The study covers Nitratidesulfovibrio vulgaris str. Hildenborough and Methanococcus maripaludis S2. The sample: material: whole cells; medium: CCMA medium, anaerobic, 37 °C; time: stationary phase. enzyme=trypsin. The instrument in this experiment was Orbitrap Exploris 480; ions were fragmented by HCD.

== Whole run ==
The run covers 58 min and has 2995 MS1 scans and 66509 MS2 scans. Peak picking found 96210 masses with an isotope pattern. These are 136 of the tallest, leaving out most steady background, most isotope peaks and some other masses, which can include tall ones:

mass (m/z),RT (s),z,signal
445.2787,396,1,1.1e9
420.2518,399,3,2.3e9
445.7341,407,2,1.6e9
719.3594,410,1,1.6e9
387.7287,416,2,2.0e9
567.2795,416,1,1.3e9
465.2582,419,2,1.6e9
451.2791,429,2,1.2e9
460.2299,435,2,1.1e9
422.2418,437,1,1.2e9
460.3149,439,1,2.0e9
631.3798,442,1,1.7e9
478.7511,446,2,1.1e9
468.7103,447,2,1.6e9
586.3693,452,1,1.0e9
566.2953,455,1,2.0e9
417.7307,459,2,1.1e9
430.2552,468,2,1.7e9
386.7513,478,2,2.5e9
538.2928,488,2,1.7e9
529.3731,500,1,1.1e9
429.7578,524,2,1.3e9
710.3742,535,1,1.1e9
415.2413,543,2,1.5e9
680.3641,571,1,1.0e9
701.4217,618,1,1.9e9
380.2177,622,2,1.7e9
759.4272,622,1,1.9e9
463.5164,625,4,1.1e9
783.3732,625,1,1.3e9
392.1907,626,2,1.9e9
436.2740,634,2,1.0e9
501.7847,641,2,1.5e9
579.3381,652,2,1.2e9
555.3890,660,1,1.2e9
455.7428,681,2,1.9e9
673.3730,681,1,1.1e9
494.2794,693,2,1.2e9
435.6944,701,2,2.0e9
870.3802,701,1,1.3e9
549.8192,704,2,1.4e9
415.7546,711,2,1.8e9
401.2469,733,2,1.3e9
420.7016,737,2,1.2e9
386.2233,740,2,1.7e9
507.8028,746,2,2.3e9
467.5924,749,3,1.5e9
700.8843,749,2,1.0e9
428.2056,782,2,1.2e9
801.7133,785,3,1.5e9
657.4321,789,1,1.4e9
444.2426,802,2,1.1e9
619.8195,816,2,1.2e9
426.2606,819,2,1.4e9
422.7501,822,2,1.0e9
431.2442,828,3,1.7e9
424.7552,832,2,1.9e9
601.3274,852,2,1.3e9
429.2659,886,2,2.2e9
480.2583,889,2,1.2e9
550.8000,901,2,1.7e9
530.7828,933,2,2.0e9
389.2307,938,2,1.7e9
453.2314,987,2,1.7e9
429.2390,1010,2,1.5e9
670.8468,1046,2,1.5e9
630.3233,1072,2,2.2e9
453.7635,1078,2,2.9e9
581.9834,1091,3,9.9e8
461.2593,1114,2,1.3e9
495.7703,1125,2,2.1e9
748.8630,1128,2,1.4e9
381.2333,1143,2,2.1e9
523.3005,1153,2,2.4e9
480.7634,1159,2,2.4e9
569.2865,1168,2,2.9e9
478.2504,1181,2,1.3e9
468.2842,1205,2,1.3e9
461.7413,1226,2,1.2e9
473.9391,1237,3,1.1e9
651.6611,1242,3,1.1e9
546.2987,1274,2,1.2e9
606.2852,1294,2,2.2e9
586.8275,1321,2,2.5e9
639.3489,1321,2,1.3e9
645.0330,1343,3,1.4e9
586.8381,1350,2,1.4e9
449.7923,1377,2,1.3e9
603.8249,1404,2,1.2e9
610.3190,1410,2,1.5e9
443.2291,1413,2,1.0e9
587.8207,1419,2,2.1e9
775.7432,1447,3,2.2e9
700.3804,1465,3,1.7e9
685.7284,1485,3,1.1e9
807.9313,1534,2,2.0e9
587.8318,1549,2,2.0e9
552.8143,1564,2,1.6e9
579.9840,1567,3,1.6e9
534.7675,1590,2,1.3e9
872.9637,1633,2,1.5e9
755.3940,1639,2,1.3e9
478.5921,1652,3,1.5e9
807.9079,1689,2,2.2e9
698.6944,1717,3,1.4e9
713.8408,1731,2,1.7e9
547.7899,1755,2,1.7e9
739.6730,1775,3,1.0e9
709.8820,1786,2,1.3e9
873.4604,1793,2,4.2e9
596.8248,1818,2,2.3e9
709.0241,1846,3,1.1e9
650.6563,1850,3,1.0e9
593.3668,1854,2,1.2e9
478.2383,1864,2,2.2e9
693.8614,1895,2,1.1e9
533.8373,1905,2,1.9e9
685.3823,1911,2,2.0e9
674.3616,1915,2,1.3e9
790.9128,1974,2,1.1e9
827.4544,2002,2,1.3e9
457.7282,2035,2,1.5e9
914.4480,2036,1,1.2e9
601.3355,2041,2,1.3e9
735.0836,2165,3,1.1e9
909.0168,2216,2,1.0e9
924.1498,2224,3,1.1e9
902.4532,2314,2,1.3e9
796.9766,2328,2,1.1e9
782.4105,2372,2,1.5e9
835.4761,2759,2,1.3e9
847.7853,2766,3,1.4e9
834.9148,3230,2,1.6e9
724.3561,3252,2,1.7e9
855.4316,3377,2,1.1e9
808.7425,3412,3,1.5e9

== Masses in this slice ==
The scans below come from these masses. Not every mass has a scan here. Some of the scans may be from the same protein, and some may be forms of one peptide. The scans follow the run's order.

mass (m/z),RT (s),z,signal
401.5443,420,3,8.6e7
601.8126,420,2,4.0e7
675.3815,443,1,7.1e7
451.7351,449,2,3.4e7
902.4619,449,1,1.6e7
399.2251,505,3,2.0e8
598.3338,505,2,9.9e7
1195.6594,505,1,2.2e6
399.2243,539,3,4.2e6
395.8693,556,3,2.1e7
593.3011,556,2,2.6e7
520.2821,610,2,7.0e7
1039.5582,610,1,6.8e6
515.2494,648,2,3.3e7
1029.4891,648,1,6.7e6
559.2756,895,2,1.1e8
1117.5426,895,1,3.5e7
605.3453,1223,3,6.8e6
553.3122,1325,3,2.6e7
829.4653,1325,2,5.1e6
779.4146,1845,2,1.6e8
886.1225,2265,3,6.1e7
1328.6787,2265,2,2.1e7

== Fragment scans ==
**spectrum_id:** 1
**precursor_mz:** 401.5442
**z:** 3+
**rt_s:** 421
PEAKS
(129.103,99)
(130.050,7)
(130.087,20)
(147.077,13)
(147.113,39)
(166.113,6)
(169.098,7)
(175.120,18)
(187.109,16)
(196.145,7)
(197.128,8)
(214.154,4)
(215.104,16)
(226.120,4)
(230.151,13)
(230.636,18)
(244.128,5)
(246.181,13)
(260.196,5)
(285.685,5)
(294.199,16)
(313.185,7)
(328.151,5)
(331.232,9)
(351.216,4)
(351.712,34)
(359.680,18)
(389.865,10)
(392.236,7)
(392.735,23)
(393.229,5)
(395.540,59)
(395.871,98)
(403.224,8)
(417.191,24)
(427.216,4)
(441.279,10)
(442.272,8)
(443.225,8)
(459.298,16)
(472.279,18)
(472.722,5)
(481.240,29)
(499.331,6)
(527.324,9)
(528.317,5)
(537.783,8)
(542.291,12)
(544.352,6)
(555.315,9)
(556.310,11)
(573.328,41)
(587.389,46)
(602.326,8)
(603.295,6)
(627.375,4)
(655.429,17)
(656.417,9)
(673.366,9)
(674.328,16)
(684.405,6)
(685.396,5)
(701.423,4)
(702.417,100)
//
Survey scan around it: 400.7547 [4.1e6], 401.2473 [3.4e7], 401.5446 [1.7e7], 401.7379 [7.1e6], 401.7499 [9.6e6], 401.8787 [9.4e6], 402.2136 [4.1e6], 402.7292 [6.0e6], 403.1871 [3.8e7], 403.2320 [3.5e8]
Assignment: QLKDEEERR - firm
Source protein: Small ribosomal subunit protein bS1 (rpsA, Q726F8, Nitratidesulfovibrio vulgaris)
What each peak is:
- 395.871: parent-NH3+++
- 395.540: parent-H2O+++
- 481.240: y7++
- 417.191: y6++
- 230.636: y3++
- 359.680: y5++
- 175.120: y1
- 537.783: y8++
- 166.113: y2++
- 472.722: y7-NH3++
- 214.154: a2

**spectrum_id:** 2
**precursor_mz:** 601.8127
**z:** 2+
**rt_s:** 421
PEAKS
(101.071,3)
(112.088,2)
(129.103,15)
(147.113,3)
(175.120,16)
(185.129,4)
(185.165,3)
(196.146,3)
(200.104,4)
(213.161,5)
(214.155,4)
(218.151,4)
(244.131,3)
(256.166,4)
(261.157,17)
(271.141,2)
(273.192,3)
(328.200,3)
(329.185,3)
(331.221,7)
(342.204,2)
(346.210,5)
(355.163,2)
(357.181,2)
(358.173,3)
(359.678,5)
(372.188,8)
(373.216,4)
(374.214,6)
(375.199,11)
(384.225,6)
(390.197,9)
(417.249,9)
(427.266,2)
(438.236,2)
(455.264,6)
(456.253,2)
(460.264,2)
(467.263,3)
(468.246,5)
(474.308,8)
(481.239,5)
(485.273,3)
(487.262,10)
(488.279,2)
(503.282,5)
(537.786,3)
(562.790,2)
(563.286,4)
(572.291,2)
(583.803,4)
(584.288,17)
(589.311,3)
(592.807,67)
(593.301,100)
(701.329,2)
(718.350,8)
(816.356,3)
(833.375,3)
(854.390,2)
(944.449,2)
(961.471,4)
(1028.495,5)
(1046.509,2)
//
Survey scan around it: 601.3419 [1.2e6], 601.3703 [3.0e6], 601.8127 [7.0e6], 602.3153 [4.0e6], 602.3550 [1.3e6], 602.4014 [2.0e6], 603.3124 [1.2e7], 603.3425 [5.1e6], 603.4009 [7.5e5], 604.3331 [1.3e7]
Same neutral mass as scan 1, in a different charge state and at about the same time. Recurring here: scan 1's y1, y5++, y7++ and y8++.
Assignment: QLKDEEERR - firm
Source protein: Small ribosomal subunit protein bS1 (rpsA, Q726F8, Nitratidesulfovibrio vulgaris)
What each peak is:
- 593.301: parent-NH3++
- 592.807: parent-H2O++
- 175.120: y1
- 718.350: y5
- 372.188: b6++
- 331.221: y2
- 359.678: y5++
- 468.246: b4-NH3
- 481.239: y7++
- 1028.495: b8
- 214.155: a2
- 961.471: y7
- 833.375: y6
- 537.786: y8++
- 816.356: y6-NH3
- 244.131: int(KD)
- 485.273: b4
- 467.263: b4-H2O
- 589.311: y4
- 101.071: a1
- 944.449: y7-NH3
- 701.329: y5-NH3
- 112.088: immonium R-NH3
- 854.390: b7-H2O
- 460.264: y3

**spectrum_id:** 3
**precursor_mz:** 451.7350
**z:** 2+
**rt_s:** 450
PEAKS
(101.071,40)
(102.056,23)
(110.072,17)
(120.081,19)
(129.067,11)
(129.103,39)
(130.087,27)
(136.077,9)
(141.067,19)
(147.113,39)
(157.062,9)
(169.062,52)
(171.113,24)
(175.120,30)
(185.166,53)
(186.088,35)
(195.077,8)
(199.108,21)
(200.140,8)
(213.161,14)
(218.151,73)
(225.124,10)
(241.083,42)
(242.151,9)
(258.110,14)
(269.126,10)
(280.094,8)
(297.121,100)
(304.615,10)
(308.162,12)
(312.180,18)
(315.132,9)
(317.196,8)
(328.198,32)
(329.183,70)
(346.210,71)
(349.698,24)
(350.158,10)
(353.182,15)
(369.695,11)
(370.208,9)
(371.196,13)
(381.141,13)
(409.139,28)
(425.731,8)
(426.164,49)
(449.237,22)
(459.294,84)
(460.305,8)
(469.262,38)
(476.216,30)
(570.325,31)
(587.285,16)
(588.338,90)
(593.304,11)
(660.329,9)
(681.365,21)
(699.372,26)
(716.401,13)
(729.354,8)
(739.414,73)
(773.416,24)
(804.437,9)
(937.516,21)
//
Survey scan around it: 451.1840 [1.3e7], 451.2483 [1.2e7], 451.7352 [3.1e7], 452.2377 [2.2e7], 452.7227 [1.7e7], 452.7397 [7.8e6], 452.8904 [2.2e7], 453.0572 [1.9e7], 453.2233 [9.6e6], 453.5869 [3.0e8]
Assignment: EGQEIQAK - firm
Source protein: Small ribosomal subunit protein bS1 (rpsA, Q726F8, Nitratidesulfovibrio vulgaris)
What each peak is:
- 297.121: b3-H2O
- 588.338: y5
- 459.294: y4
- 218.151: y2
- 346.210: y3
- 329.183: y3-NH3
- 169.062: b2-H2O
- 426.164: b4-H2O
- 101.071: immonium Q
- 129.103: y1-H2O
- 147.113: y1
- 186.088: int(GQ)
- 328.198: y3-H2O
- 570.325: y5-H2O
- 130.087: y1-NH3
- 699.372: y6-NH3
- 349.698: y6-H2O++
- 773.416: y7
- 102.056: a1
- 353.182: int(QEI-H2O)
- 258.110: int(QE)
- 716.401: y6
- 371.196: int(QEI)
- 315.132: b3
- 242.151: int(IQ)
- 200.140: y2-H2O

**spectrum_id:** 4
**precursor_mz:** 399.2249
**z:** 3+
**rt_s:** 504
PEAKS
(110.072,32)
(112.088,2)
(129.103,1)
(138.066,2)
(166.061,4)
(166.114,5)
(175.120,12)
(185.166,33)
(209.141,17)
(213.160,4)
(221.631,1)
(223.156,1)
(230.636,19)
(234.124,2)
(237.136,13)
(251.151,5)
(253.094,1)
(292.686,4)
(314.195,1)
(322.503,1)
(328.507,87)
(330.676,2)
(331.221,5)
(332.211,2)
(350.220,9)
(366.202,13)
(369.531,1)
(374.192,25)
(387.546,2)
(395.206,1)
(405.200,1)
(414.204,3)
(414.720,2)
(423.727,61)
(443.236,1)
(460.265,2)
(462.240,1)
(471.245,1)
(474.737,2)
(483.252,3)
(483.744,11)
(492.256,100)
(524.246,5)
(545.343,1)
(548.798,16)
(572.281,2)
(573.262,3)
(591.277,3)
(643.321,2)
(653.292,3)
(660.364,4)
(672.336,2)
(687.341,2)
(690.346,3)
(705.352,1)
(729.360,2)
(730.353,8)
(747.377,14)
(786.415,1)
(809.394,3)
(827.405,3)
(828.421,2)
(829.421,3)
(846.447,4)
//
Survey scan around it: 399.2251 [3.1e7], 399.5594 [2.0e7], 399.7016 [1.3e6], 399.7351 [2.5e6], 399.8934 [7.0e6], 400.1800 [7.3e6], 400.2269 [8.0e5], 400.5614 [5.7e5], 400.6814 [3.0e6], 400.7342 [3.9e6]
Assignment: VIHVSAEERR - firm
Source protein: Small ribosomal subunit protein bS1 (rpsA, Q726F8, Nitratidesulfovibrio vulgaris)
What each peak is:
- 492.256: y8++
- 328.507: y8+++
- 423.727: y7++
- 185.166: a2
- 110.072: immonium H
- 374.192: y6++
- 230.636: y3++
- 209.141: int(HV-CO)
- 548.798: y9++
- 747.377: y6
- 366.202: y9+++
- 237.136: int(HV)
- 175.120: y1
- 483.744: y8-NH3++
- 350.220: b3
- 730.353: y6-NH3
- 251.151: int(IH)
- 331.221: y2
- 166.114: y2++
- 213.160: b2
- 846.447: y7
- 483.252: y8-H2O++
- 829.421: y7-NH3
- 414.720: y7-H2O++
- 460.265: y3
- 112.088: immonium R-NH3
- 572.281: y4-NH3
- 729.360: y6-H2O
- 332.211: b3-H2O
- 330.676: y5++
- 643.321: y5-NH3
- 221.631: y3-H2O++
- 223.156: int(IH-CO)
- 443.236: y3-NH3
- 395.206: int(HVSA)
- 314.195: y2-NH3

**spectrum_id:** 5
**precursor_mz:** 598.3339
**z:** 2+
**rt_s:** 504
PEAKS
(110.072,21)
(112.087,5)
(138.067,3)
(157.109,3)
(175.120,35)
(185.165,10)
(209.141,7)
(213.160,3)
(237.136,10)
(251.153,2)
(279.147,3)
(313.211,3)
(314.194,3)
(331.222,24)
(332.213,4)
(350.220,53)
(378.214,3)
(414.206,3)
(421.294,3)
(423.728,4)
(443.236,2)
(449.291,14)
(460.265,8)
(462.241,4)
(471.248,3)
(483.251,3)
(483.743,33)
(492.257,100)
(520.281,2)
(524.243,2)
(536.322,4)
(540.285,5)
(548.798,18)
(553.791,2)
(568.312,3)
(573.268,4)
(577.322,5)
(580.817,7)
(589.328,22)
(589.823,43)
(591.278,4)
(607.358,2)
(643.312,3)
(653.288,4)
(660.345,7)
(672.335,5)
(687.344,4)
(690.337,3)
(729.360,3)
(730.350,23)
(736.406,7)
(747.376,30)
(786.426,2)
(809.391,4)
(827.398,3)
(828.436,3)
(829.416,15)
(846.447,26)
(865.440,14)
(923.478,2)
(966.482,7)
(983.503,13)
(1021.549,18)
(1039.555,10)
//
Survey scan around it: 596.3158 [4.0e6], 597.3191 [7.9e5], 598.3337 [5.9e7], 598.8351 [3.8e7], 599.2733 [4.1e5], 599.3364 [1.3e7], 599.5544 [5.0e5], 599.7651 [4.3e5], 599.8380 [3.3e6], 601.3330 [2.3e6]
Same neutral mass as scan 4, in a different charge state and at about the same time. Shared peaks include scan 4's y1, y2, y3, y6, y7, y7++, y8++ and y9++.
Assignment: VIHVSAEERR - firm
Source protein: Small ribosomal subunit protein bS1 (rpsA, Q726F8, Nitratidesulfovibrio vulgaris)
What each peak is:
- 492.257: y8++
- 350.220: b3
- 589.823: parent-NH3++
- 175.120: y1
- 483.743: y8-NH3++
- 747.376: y6
- 846.447: y7
- 331.222: y2
- 730.350: y6-NH3
- 589.328: parent-H2O++
- 110.072: immonium H
- 1021.549: b9
- 548.798: y9++
- 829.416: y7-NH3
- 865.440: b8
- 449.291: b4
- 983.503: y8
- 185.165: a2
- 237.136: int(HV)
- 460.265: y3
- 209.141: int(HV-CO)
- 736.406: b7
- 660.345: y5
- 966.482: y8-NH3
- 112.087: immonium R-NH3
- 540.285: y9-NH3++
- 423.728: y7++
- 332.213: b3-H2O
- 536.322: b5
- 483.251: y8-H2O++
- 213.160: b2
- 313.211: y2-H2O
- 828.436: y7-H2O
- 421.294: a4
- 157.109: y1-H2O
- 729.360: y6-H2O
- 314.194: y2-NH3
- 643.312: y5-NH3
- 443.236: y3-NH3
- 251.153: int(IH)
- 607.358: b6

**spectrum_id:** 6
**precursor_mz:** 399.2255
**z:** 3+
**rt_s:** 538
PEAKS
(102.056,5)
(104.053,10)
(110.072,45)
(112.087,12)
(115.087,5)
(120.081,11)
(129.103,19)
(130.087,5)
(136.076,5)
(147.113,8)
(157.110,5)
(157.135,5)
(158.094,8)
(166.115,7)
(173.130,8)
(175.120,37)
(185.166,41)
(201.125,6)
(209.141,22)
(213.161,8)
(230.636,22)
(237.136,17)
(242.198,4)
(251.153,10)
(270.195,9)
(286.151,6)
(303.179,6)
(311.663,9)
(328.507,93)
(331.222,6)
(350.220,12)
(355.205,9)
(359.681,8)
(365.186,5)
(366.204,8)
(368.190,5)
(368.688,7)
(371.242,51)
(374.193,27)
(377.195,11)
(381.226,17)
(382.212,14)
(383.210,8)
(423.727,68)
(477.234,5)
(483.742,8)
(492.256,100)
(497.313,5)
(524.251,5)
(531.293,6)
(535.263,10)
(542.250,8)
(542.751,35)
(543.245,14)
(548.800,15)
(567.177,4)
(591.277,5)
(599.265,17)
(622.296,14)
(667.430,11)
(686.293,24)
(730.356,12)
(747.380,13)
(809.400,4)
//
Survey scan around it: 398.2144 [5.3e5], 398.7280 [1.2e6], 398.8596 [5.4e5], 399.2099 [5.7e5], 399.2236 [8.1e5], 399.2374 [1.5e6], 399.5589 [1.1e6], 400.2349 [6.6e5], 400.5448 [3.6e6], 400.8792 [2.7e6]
The same neutral mass as scan 5, in a different charge state. Recurring here: that scan's b2, b3, y1, y2, y6, y7++, y8++ and y9++.
Assignment: VIHVSAEERR - firm
Source protein: Small ribosomal subunit protein bS1 (rpsA, Q726F8, Nitratidesulfovibrio vulgaris)
What each peak is:
- 492.256: y8++
- 328.507: y8+++
- 423.727: y7++
- 110.072: immonium H
- 185.166: a2
- 175.120: y1
- 374.193: y6++
- 230.636: y3++
- 209.141: int(HV-CO)
- 237.136: int(HV)
- 548.800: y9++
- 747.380: y6
- 730.356: y6-NH3
- 112.087: immonium R-NH3
- 350.220: b3
- 251.153: int(IH)
- 213.161: b2
- 483.742: y8-NH3++
- 366.204: y9+++
- 158.094: y1-NH3
- 166.115: y2++
- 331.222: y2
- 286.151: y4-H2O++
- 365.186: y6-H2O++
- 157.110: y1-H2O
- 102.056: immonium E

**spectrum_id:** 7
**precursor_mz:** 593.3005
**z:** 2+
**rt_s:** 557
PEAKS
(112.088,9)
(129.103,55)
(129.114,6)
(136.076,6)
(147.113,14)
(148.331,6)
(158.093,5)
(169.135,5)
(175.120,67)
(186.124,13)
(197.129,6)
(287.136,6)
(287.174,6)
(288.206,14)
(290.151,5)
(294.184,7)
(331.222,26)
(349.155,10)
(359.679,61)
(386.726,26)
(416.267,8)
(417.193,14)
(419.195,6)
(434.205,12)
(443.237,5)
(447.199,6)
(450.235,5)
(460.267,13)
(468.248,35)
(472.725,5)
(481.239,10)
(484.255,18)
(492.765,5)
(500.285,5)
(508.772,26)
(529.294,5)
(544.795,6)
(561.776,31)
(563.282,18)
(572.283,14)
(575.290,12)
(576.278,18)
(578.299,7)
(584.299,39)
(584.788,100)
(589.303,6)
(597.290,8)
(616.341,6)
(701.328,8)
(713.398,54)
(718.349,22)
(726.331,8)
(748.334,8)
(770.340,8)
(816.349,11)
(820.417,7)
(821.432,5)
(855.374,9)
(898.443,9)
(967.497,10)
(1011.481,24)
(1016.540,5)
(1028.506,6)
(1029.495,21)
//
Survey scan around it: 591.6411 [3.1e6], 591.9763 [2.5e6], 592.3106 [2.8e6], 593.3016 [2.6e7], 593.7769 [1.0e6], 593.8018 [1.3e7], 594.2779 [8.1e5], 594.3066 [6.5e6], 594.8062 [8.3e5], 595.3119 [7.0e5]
Against scan 1, the neutral mass is about 17.02 Da lighter. Recurring here: that scan's y1, y5++, y6++ and y7++.
Assignment: (pyro)-QLKDEEERR - firm
Source protein: Small ribosomal subunit protein bS1 (rpsA, Q726F8, Nitratidesulfovibrio vulgaris)
What each peak is:
- 584.788: parent-NH3++
- 175.120: y1
- 359.679: y5++
- 584.299: parent-H2O++
- 468.248: b4
- 331.222: y2
- 1011.481: b8
- 718.349: y5
- 572.283: y4-NH3
- 417.193: y6++
- 460.267: y3
- 816.349: y6-NH3
- 481.239: y7++
- 112.088: immonium R-NH3
- 855.374: b7
- 597.290: b5
- 701.328: y5-NH3
- 726.331: b6
- 129.114: immonium R
- 589.303: y4
- 197.129: a2
- 450.235: b4-H2O
- 158.093: y1-NH3
- 443.237: y3-NH3
- 472.725: y7-NH3++

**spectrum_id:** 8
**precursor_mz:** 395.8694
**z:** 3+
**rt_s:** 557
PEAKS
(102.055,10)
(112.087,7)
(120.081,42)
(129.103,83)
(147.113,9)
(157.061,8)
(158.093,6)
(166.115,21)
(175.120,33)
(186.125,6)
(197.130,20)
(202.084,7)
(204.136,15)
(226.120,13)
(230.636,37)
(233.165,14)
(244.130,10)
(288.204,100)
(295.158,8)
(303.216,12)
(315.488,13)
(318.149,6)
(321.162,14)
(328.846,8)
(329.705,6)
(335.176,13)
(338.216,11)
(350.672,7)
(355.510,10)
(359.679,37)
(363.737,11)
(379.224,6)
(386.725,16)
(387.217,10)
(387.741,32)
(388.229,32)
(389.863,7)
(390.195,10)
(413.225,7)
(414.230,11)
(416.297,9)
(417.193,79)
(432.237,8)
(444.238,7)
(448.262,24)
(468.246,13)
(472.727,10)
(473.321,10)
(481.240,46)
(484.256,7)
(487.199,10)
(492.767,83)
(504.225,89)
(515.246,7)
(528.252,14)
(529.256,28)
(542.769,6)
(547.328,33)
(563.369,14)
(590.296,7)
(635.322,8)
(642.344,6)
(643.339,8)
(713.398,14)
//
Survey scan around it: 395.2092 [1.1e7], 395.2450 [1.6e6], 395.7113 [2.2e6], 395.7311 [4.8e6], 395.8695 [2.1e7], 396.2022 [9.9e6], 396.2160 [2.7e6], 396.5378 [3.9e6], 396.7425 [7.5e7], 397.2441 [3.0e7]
The same neutral mass as scan 7, in a different charge state and at about the same time. The peaks in common include that scan's b4, y1, y5++, y6++ and y7++.
Assignment: (pyro)-QLKDEEERR - firm
Source protein: Small ribosomal subunit protein bS1 (rpsA, Q726F8, Nitratidesulfovibrio vulgaris)
What each peak is:
- 417.193: y6++
- 481.240: y7++
- 230.636: y3++
- 359.679: y5++
- 175.120: y1
- 166.115: y2++
- 197.130: a2
- 321.162: y7+++
- 468.246: b4
- 472.727: y7-NH3++
- 390.195: parent-NH3+++
- 102.055: immonium E
- 295.158: y4++
- 112.087: immonium R-NH3
- 350.672: y5-H2O++
- 389.863: parent-H2O+++
- 158.093: y1-NH3

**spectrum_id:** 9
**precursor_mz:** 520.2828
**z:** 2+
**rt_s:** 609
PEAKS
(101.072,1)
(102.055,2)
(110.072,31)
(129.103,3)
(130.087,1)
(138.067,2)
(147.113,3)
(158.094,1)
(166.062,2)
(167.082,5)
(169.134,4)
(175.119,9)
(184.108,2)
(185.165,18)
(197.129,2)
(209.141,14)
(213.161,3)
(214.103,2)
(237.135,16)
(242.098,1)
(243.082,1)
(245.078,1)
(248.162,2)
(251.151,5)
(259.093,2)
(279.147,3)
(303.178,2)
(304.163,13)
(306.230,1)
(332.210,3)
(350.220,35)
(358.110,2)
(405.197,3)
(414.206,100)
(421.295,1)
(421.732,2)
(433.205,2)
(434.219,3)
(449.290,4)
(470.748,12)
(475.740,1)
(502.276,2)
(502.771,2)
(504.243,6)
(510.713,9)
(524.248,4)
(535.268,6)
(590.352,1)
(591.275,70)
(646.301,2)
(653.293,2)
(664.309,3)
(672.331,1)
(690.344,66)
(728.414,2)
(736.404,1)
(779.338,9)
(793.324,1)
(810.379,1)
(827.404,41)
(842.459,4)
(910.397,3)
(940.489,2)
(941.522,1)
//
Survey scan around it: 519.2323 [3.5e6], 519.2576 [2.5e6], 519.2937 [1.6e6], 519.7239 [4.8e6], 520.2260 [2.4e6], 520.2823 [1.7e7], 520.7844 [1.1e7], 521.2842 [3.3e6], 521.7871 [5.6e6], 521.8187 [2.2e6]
Against scan 4, the neutral mass is about 156.10 Da lighter. Shared peaks include scan 4's b2, b3 and y1. Moved by the same mass, divided by the ion's charge: scan 4's y3 to 304.163 (y2 here), y6 to 591.275 (y5 here), y7 to 690.344 (y6 here), y8++ to 414.206 (y7++ here), y9++ to 470.748 (y8++ here).
Assignment: VIHVSAEER - firm
Source protein: Small ribosomal subunit protein bS1 (rpsA, Q726F8, Nitratidesulfovibrio vulgaris)
What each peak is:
- 414.206: y7++
- 591.275: y5
- 690.344: y6
- 827.404: y7
- 350.220: b3
- 110.072: immonium H
- 185.165: a2
- 237.135: int(HV)
- 209.141: int(HV-CO)
- 304.163: y2
- 470.748: y8++
- 175.119: y1
- 504.243: y4
- 251.151: int(IH)
- 449.290: b4
- 332.210: b3-H2O
- 405.197: y7-H2O++
- 213.161: b2
- 259.093: int(EE)
- 102.055: immonium E
- 433.205: y3
- 940.489: y8
- 736.404: b7
- 810.379: y7-NH3
- 672.331: y6-H2O
- 158.094: y1-NH3
- 421.295: a4

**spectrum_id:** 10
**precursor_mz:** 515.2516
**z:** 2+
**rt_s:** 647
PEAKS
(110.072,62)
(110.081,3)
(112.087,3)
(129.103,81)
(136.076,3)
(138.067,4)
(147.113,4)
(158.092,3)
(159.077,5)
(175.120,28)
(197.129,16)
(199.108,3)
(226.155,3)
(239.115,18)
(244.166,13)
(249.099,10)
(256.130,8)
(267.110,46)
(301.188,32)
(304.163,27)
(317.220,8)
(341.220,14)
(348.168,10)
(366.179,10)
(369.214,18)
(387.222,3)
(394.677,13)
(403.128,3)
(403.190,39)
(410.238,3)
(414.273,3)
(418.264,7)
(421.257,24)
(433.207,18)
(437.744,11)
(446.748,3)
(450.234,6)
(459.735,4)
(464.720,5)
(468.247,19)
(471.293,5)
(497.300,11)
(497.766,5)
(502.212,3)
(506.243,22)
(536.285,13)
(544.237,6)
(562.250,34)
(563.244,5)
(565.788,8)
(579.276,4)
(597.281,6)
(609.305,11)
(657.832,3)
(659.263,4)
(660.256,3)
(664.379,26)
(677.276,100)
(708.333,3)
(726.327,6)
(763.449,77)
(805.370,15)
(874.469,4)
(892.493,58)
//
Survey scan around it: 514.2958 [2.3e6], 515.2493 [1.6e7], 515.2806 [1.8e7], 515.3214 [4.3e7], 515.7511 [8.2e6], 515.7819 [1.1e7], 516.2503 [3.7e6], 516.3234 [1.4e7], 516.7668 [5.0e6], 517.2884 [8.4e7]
Relative to scan 8, this peptide measures about 156.10 Da lighter. The peaks in common include scan 8's b4 and y1. Moved by the same mass, divided by the ion's charge: scan 8's y7++ to 403.190 (y6++ here).
Assignment: (pyro)-QLKDEEER - firm
Source protein: Small ribosomal subunit protein bS1 (rpsA, Q726F8, Nitratidesulfovibrio vulgaris)
What each peak is:
- 677.276: y5
- 403.190: y6++
- 562.250: y4
- 175.120: y1
- 304.163: y2
- 506.243: parent-H2O++
- 468.247: b4
- 433.207: y3
- 197.129: a2
- 805.370: y6
- 394.677: y6-NH3++
- 544.237: y4-H2O
- 450.234: b4-H2O
- 726.327: b6
- 659.263: y5-H2O
- 459.735: y7++
- 579.276: b5-H2O
- 158.092: y1-NH3
- 660.256: y5-NH3
- 112.087: immonium R-NH3
Looks chimeric with: HEVKDVFR (2+), giving b2 267.110, b3 366.179, y3 421.257, y4 536.285, b5 609.305, y5 664.379, y6 763.449, y7 892.493

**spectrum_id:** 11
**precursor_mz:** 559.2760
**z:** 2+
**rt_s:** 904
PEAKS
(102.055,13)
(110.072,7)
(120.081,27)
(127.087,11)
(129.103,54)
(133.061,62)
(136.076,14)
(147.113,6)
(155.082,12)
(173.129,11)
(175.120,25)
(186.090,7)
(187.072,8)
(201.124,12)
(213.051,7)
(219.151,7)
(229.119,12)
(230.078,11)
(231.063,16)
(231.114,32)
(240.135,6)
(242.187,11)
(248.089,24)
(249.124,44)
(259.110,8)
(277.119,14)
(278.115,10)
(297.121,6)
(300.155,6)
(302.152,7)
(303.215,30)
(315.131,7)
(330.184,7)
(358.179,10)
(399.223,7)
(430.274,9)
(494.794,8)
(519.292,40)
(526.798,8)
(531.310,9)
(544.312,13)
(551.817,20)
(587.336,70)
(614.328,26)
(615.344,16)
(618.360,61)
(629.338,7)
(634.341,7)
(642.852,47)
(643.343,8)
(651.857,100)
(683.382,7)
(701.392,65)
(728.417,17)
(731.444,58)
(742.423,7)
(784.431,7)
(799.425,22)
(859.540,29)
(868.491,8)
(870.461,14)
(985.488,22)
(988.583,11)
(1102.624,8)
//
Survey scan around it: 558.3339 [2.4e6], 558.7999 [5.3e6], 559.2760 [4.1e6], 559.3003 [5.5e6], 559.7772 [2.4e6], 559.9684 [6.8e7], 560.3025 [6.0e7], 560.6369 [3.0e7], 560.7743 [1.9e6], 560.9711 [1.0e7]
Assignment: LKLEEDAADN - good
Source protein: Small ribosomal subunit protein bS1 (rpsA, Q726F8, Nitratidesulfovibrio vulgaris)
What each peak is:
- 133.061: y1
- 248.089: y2
- 985.488: b9
- 799.425: b7
- 231.063: y2-NH3
- 870.461: b8
- 102.055: immonium E
- 242.187: b2
- 230.078: y2-H2O

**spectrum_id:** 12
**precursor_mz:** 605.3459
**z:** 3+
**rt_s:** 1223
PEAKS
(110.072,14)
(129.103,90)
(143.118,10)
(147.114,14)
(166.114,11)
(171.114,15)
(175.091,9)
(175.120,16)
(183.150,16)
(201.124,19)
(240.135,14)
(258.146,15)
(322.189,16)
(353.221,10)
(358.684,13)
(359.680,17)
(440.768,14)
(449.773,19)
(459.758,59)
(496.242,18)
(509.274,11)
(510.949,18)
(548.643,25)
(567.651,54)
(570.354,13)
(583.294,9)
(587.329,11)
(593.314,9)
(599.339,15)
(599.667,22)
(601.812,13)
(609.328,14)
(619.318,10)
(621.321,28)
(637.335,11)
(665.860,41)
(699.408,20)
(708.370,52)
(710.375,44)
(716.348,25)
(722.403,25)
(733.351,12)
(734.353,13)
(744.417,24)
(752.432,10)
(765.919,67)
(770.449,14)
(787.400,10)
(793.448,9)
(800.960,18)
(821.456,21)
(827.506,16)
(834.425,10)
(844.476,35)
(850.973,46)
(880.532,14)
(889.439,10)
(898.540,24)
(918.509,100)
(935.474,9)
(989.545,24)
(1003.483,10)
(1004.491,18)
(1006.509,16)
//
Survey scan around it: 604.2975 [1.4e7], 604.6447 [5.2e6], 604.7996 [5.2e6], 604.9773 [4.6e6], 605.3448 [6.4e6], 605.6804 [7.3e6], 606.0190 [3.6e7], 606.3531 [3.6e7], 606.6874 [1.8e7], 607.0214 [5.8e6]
Relative to scan 1, the neutral mass is about 611.41 Da heavier. Recurring here: scan 1's y1, y2++ and y5++.
Assignment: LGLSIKQLKDEEERR - firm
Source protein: Small ribosomal subunit protein bS1 (rpsA, Q726F8, Nitratidesulfovibrio vulgaris)
What each peak is:
- 765.919: y12++
- 567.651: y14+++
- 850.973: y14++
- 665.860: y10++
- 722.403: y11++
- 548.643: y13+++
- 599.667: parent-NH3+++
- 510.949: y12+++
- 359.680: y5++
- 175.120: y1
- 258.146: int(GLS)
- 599.339: parent-H2O+++
- 171.114: b2
- 240.135: int(GLS-H2O)
- 601.812: y9++
- 166.114: y2++
- 353.221: b4-H2O
- 143.118: a2
Looks chimeric with: KSIGLAEKAPIAQFSQK (3+), giving y1 147.114, y4 509.274, y5 637.335, b7 699.408, y6 708.370, y7 821.456, b8 827.506, b9 898.540, y8 918.509, y9 989.545

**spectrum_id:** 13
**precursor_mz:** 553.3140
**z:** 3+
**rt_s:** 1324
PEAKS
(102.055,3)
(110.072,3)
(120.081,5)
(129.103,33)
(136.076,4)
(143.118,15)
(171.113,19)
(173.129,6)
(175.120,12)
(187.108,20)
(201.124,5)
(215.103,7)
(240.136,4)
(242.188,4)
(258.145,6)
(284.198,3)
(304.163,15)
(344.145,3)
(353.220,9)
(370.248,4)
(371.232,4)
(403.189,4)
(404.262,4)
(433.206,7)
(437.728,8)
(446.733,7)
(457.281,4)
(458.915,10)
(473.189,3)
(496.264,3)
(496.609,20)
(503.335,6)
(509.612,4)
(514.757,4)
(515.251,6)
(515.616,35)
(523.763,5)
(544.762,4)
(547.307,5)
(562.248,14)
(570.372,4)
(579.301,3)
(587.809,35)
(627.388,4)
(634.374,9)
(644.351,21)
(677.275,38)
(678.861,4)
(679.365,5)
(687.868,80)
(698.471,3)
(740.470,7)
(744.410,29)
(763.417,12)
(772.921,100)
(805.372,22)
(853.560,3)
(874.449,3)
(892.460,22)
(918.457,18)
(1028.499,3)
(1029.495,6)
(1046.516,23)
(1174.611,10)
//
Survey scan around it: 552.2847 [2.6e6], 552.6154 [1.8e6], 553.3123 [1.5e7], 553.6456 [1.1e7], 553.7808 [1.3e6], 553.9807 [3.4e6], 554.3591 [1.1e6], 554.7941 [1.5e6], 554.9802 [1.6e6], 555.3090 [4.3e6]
Compared with scan 12, the neutral mass is about 156.10 Da lighter. Recurring here: that scan's b2 and y1. Shifted by that mass, divided by the ion's charge: scan 12's y9++ to 523.763 (y8++ here), y10++ to 587.809 (y9++ here), y11++ to 644.351 (y10++ here), y12++ to 687.868 (y11++ here), y12+++ to 458.915 (y11+++ here).
Assignment: LGLSIKQLKDEEER - firm
Source protein: Small ribosomal subunit protein bS1 (rpsA, Q726F8, Nitratidesulfovibrio vulgaris)
What each peak is:
- 772.921: y13++
- 687.868: y11++
- 677.275: y5
- 515.616: y13+++
- 587.809: y9++
- 744.410: y12++
- 1046.516: y8
- 805.372: y6
- 644.351: y10++
- 496.609: y12+++
- 171.113: b2
- 918.457: y7
- 143.118: a2
- 304.163: y2
- 562.248: y4
- 175.120: y1
- 1174.611: y9
- 458.915: y11+++
- 353.220: b4-H2O
- 740.470: b7
- 433.206: y3
- 258.145: int(GLS)
- 173.129: int(LS-CO)
- 1029.495: y8-NH3
- 515.251: y8-NH3++
- 201.124: int(LS)
- 547.307: parent-H2O+++
- 679.365: y11-H2O++ M+1
- 523.763: y8++
- 371.232: b4
- 514.757: y8-H2O++
- 240.136: int(GLS-H2O)
- 403.189: y6++
- 678.861: y11-H2O++
- 242.188: int(IK)
- 370.248: int(IKQ)
- 457.281: int(SIKQ)
- 579.301: y9-NH3++
- 853.560: b8
- 284.198: b3
- 1028.499: y8-H2O
- 102.055: immonium E

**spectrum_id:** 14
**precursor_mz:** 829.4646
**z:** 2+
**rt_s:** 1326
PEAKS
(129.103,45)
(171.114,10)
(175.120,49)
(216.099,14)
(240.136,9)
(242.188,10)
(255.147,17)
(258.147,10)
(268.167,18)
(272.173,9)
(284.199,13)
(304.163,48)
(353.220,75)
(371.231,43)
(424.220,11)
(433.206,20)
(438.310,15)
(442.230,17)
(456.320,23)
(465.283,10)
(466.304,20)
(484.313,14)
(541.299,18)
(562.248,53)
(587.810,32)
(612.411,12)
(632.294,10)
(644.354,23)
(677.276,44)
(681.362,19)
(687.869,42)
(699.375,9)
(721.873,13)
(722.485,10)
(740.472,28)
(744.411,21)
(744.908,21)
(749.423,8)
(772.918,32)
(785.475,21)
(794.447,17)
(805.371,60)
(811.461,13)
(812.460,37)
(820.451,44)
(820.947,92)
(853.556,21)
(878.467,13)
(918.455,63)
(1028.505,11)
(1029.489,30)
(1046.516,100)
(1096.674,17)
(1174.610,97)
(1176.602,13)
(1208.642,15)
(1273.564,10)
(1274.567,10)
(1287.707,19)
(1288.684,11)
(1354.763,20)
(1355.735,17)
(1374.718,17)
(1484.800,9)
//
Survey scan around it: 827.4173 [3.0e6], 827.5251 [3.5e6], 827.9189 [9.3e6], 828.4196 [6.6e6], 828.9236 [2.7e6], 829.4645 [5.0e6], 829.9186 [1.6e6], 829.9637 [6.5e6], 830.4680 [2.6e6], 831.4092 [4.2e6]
Same neutral mass as scan 13, in a different charge state and at about the same time. Recurring here: scan 13's y7, y8, y9, y9++, y10++, y11++, y12++ and y13++.
Assignment: LGLSIKQLKDEEER - firm
Source protein: Small ribosomal subunit protein bS1 (rpsA, Q726F8, Nitratidesulfovibrio vulgaris)
What each peak is:
- 1046.516: y8
- 1174.610: y9
- 820.947: parent-NH3++
- 353.220: b4-H2O
- 918.455: y7
- 805.371: y6
- 562.248: y4
- 175.120: y1
- 304.163: y2
- 677.276: y5
- 820.451: parent-H2O++
- 371.231: b4
- 687.869: y11++
- 772.918: y13++
- 587.810: y9++
- 1029.489: y8-NH3
- 740.472: b7
- 456.320: a5
- 644.354: y10++
- 853.556: b8
- 744.908: y12++ M+1
- 744.411: y12++
- 1354.763: b12
- 433.206: y3
- 466.304: b5-H2O
- 1287.707: y10
- 1096.674: b10
- 1374.718: y11
- 484.313: b5
- 284.199: b3
- 612.411: b6
- 1028.505: y8-H2O
- 258.147: int(GLS)
- 171.114: b2
- 242.188: int(IK)
- 240.136: int(GLS-H2O)

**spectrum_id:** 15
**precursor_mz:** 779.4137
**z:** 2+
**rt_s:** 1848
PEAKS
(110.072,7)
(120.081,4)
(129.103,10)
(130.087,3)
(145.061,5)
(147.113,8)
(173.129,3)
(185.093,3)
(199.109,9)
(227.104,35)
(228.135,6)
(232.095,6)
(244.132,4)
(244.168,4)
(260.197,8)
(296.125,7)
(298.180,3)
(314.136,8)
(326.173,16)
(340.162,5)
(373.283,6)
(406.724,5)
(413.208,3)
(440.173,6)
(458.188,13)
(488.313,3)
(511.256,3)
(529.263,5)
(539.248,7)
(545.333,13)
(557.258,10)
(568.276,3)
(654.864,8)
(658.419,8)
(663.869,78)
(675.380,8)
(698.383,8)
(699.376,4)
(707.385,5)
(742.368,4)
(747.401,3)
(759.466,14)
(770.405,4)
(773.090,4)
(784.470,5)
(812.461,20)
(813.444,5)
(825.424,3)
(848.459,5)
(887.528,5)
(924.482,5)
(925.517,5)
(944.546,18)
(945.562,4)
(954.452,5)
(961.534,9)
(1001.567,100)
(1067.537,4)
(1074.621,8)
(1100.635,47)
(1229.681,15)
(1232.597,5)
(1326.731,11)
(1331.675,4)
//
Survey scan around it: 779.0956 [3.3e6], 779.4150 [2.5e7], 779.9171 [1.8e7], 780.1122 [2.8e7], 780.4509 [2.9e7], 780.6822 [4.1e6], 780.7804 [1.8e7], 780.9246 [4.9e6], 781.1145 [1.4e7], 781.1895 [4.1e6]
Assignment: SGSPEVGGQTLGDILK - firm
Source protein: Small ribosomal subunit protein bS1 (rpsA, Q726F8, Nitratidesulfovibrio vulgaris)
What each peak is:
- 1001.567: y10
- 663.869: y13++
- 1100.635: y11
- 227.104: int(PE)
- 944.546: y9
- 326.173: int(PEV)
- 1229.681: y12
- 759.466: y7
- 545.333: y5
- 458.188: b5
- 1326.731: y13
- 129.103: y1-H2O
- 557.258: b6
- 199.109: int(PE-CO)
- 147.113: y1
- 654.864: y13-H2O++
- 698.383: y14-H2O++
- 260.197: y2
- 314.136: int(SPE)
- 658.419: y6
- 539.248: b6-H2O
- 296.125: int(SPE-H2O)
- 373.283: y3
- 232.095: b3
- 440.173: b5-H2O
- 145.061: b2
- 887.528: y8
- 529.263: a6
- 707.385: y14++
- 770.405: parent-H2O++
- 568.276: int(PEVGGQ)
- 488.313: y4
- 185.093: int(SP)
- 130.087: y1-NH3
Looks chimeric with: GRDLVTGIPQNIIITSEEVRK (3+), giving y6 747.401, b8 812.461, y8 961.534, y9 1074.621

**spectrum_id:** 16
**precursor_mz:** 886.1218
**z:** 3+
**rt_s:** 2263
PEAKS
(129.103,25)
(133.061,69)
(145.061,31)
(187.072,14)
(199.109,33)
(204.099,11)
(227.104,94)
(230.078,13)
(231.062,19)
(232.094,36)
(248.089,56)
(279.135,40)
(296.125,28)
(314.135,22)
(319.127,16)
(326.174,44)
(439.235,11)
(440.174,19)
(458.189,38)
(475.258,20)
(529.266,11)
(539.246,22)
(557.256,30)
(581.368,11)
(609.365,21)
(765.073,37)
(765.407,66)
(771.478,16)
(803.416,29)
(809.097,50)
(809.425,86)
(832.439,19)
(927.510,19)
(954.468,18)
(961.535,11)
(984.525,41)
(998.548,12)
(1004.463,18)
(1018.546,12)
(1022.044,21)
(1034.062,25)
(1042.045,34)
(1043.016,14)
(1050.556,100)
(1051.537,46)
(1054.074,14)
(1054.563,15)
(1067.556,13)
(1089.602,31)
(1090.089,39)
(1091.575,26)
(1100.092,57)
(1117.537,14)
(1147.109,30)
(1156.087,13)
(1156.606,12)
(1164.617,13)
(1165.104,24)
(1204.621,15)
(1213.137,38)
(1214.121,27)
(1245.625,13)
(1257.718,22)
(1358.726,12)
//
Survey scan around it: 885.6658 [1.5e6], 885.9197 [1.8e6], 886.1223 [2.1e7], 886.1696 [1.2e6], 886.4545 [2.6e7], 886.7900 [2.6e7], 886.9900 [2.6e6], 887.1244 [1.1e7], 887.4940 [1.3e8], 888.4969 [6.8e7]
Compared with scan 15, the neutral mass is about 1098.53 Da heavier. Shared peaks include scan 15's b2, b3, b5 and b6. Shifted by that mass, divided by the ion's charge: scan 15's y1 to 1245.625 (y11 here), y2 to 1358.726 (y12 here), y13++ to 1213.137 (y23++ here).
Assignment: SGSPEVGGQTLGDILKLKLEEDAADN - firm
Source protein: Small ribosomal subunit protein bS1 (rpsA, Q726F8, Nitratidesulfovibrio vulgaris)
What each peak is:
- 1050.556: y20++
- 227.104: int(PE)
- 809.425: y23+++ M+1
- 133.061: y1
- 1100.092: y21++
- 248.089: y2
- 809.097: y23+++
- 326.174: int(PEV)
- 984.525: y18-H2O++
- 1213.137: y23++
- 458.189: b5
- 232.094: b3
- 1042.045: y20-NH3++
- 199.109: int(PE-CO)
- 145.061: b2
- 557.256: b6
- 296.125: int(SPE-H2O)
- 1091.575: y21-NH3++
- 314.135: int(SPE)
- 539.246: b6-H2O
- 1022.044: y19++
- 231.062: y2-NH3
- 440.174: b5-H2O
- 1004.463: y9
- 319.127: y3
- 1204.621: y23-NH3++
- 1117.537: y10
- 187.072: int(DA)
- 1164.617: y22++
- 230.078: y2-H2O
- 1245.625: y11
- 1156.087: y22-NH3++
- 1067.556: b21-H2O++
- 1358.726: y12
- 529.266: a6
- 204.099: a3

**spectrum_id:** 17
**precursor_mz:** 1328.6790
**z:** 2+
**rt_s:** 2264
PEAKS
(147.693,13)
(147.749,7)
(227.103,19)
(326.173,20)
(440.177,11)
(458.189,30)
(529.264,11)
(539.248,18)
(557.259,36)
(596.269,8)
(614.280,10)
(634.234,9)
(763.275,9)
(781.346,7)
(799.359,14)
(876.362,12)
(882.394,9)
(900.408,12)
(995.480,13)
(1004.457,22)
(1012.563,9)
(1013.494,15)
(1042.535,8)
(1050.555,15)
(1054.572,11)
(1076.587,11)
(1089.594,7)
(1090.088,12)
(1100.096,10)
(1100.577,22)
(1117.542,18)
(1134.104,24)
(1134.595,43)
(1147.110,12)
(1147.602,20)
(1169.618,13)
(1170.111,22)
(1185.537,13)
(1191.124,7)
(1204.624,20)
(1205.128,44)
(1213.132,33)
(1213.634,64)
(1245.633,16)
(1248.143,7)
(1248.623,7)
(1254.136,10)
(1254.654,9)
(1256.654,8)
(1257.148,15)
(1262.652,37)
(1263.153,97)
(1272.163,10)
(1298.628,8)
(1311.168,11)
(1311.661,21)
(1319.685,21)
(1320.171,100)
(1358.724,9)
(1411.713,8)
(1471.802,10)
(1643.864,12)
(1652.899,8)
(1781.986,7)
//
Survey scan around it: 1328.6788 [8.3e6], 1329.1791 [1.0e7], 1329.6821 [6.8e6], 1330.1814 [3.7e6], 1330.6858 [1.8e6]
The same neutral mass as scan 16, at another charge and at about the same time. Shared peaks include that scan's b6, y9, y10, y11, y12, y20++, y21++ and y23++.
Assignment: SGSPEVGGQTLGDILKLKLEEDAADN - firm
Source protein: Small ribosomal subunit protein bS1 (rpsA, Q726F8, Nitratidesulfovibrio vulgaris)
What each peak is:
- 1320.171: parent-NH3++
- 1263.153: b25++ M+1
- 1213.634: y23++ M+1
- 1205.128: b24++
- 1262.652: b25++
- 557.259: b6
- 1213.132: y23++
- 458.189: b5
- 1134.104: b22++
- 1170.111: b23++ M+1
- 1004.457: y9
- 1319.685: parent-H2O++
- 326.173: int(PEV)
- 1204.624: y23-NH3++
- 227.103: int(PE)
- 1117.542: y10
- 539.248: b6-H2O
- 1245.633: y11
- 1257.148: y24++ M+1
- 1013.494: b11
- 1050.555: y20++
- 799.359: b9
- 1185.537: b13
- 995.480: b11-H2O
- 1169.618: b23++
- 1643.864: y15
- 900.408: b10
- 876.362: y8
- 1076.587: b21++
- 440.177: b5-H2O
- 529.264: a6
- 1100.096: y21++
- 1254.136: b25-NH3++
- 614.280: b7
- 1471.802: y13
- 634.234: y6
- 763.275: y7
- 1358.724: y12
- 882.394: b10-H2O
- 1298.628: b14
- 1256.654: y24++
- 1652.899: b17
- 596.269: b7-H2O
- 1411.713: b15
- 1248.143: y24-NH3++
- 781.346: b9-H2O

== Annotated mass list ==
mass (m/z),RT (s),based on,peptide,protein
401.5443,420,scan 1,QLKDEEERR,rpsA
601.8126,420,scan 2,QLKDEEERR,rpsA
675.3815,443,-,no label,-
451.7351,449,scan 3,EGQEIQAK,rpsA
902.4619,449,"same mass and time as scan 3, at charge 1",EGQEIQAK,rpsA
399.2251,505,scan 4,VIHVSAEERR,rpsA
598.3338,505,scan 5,VIHVSAEERR,rpsA
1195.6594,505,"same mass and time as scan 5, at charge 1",VIHVSAEERR,rpsA
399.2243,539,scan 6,VIHVSAEERR,rpsA
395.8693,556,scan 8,(pyro)-QLKDEEERR,rpsA
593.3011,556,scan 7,(pyro)-QLKDEEERR,rpsA
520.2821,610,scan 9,VIHVSAEER,rpsA
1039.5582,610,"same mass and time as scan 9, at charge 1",VIHVSAEER,rpsA
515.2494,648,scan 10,(pyro)-QLKDEEER,rpsA
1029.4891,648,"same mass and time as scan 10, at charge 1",(pyro)-QLKDEEER,rpsA
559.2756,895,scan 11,LKLEEDAADN,rpsA
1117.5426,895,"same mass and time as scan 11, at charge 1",LKLEEDAADN,rpsA
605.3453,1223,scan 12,LGLSIKQLKDEEERR,rpsA
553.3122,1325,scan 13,LGLSIKQLKDEEER,rpsA
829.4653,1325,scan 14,LGLSIKQLKDEEER,rpsA
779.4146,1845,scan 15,SGSPEVGGQTLGDILK,rpsA
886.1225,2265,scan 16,SGSPEVGGQTLGDILKLKLEEDAADN,rpsA
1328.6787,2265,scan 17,SGSPEVGGQTLGDILKLKLEEDAADN,rpsA

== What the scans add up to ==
- Scans 1, 2, 3, 4, 5, 6, 7, 8, 9, 10, 11, 12, 13, 14, 15, 16 and 17: 10 peptides of Small ribosomal subunit protein bS1 (rpsA, Q726F8, Nitratidesulfovibrio vulgaris). These scans cover residues 513-545 and 552-577 of its 577 residues.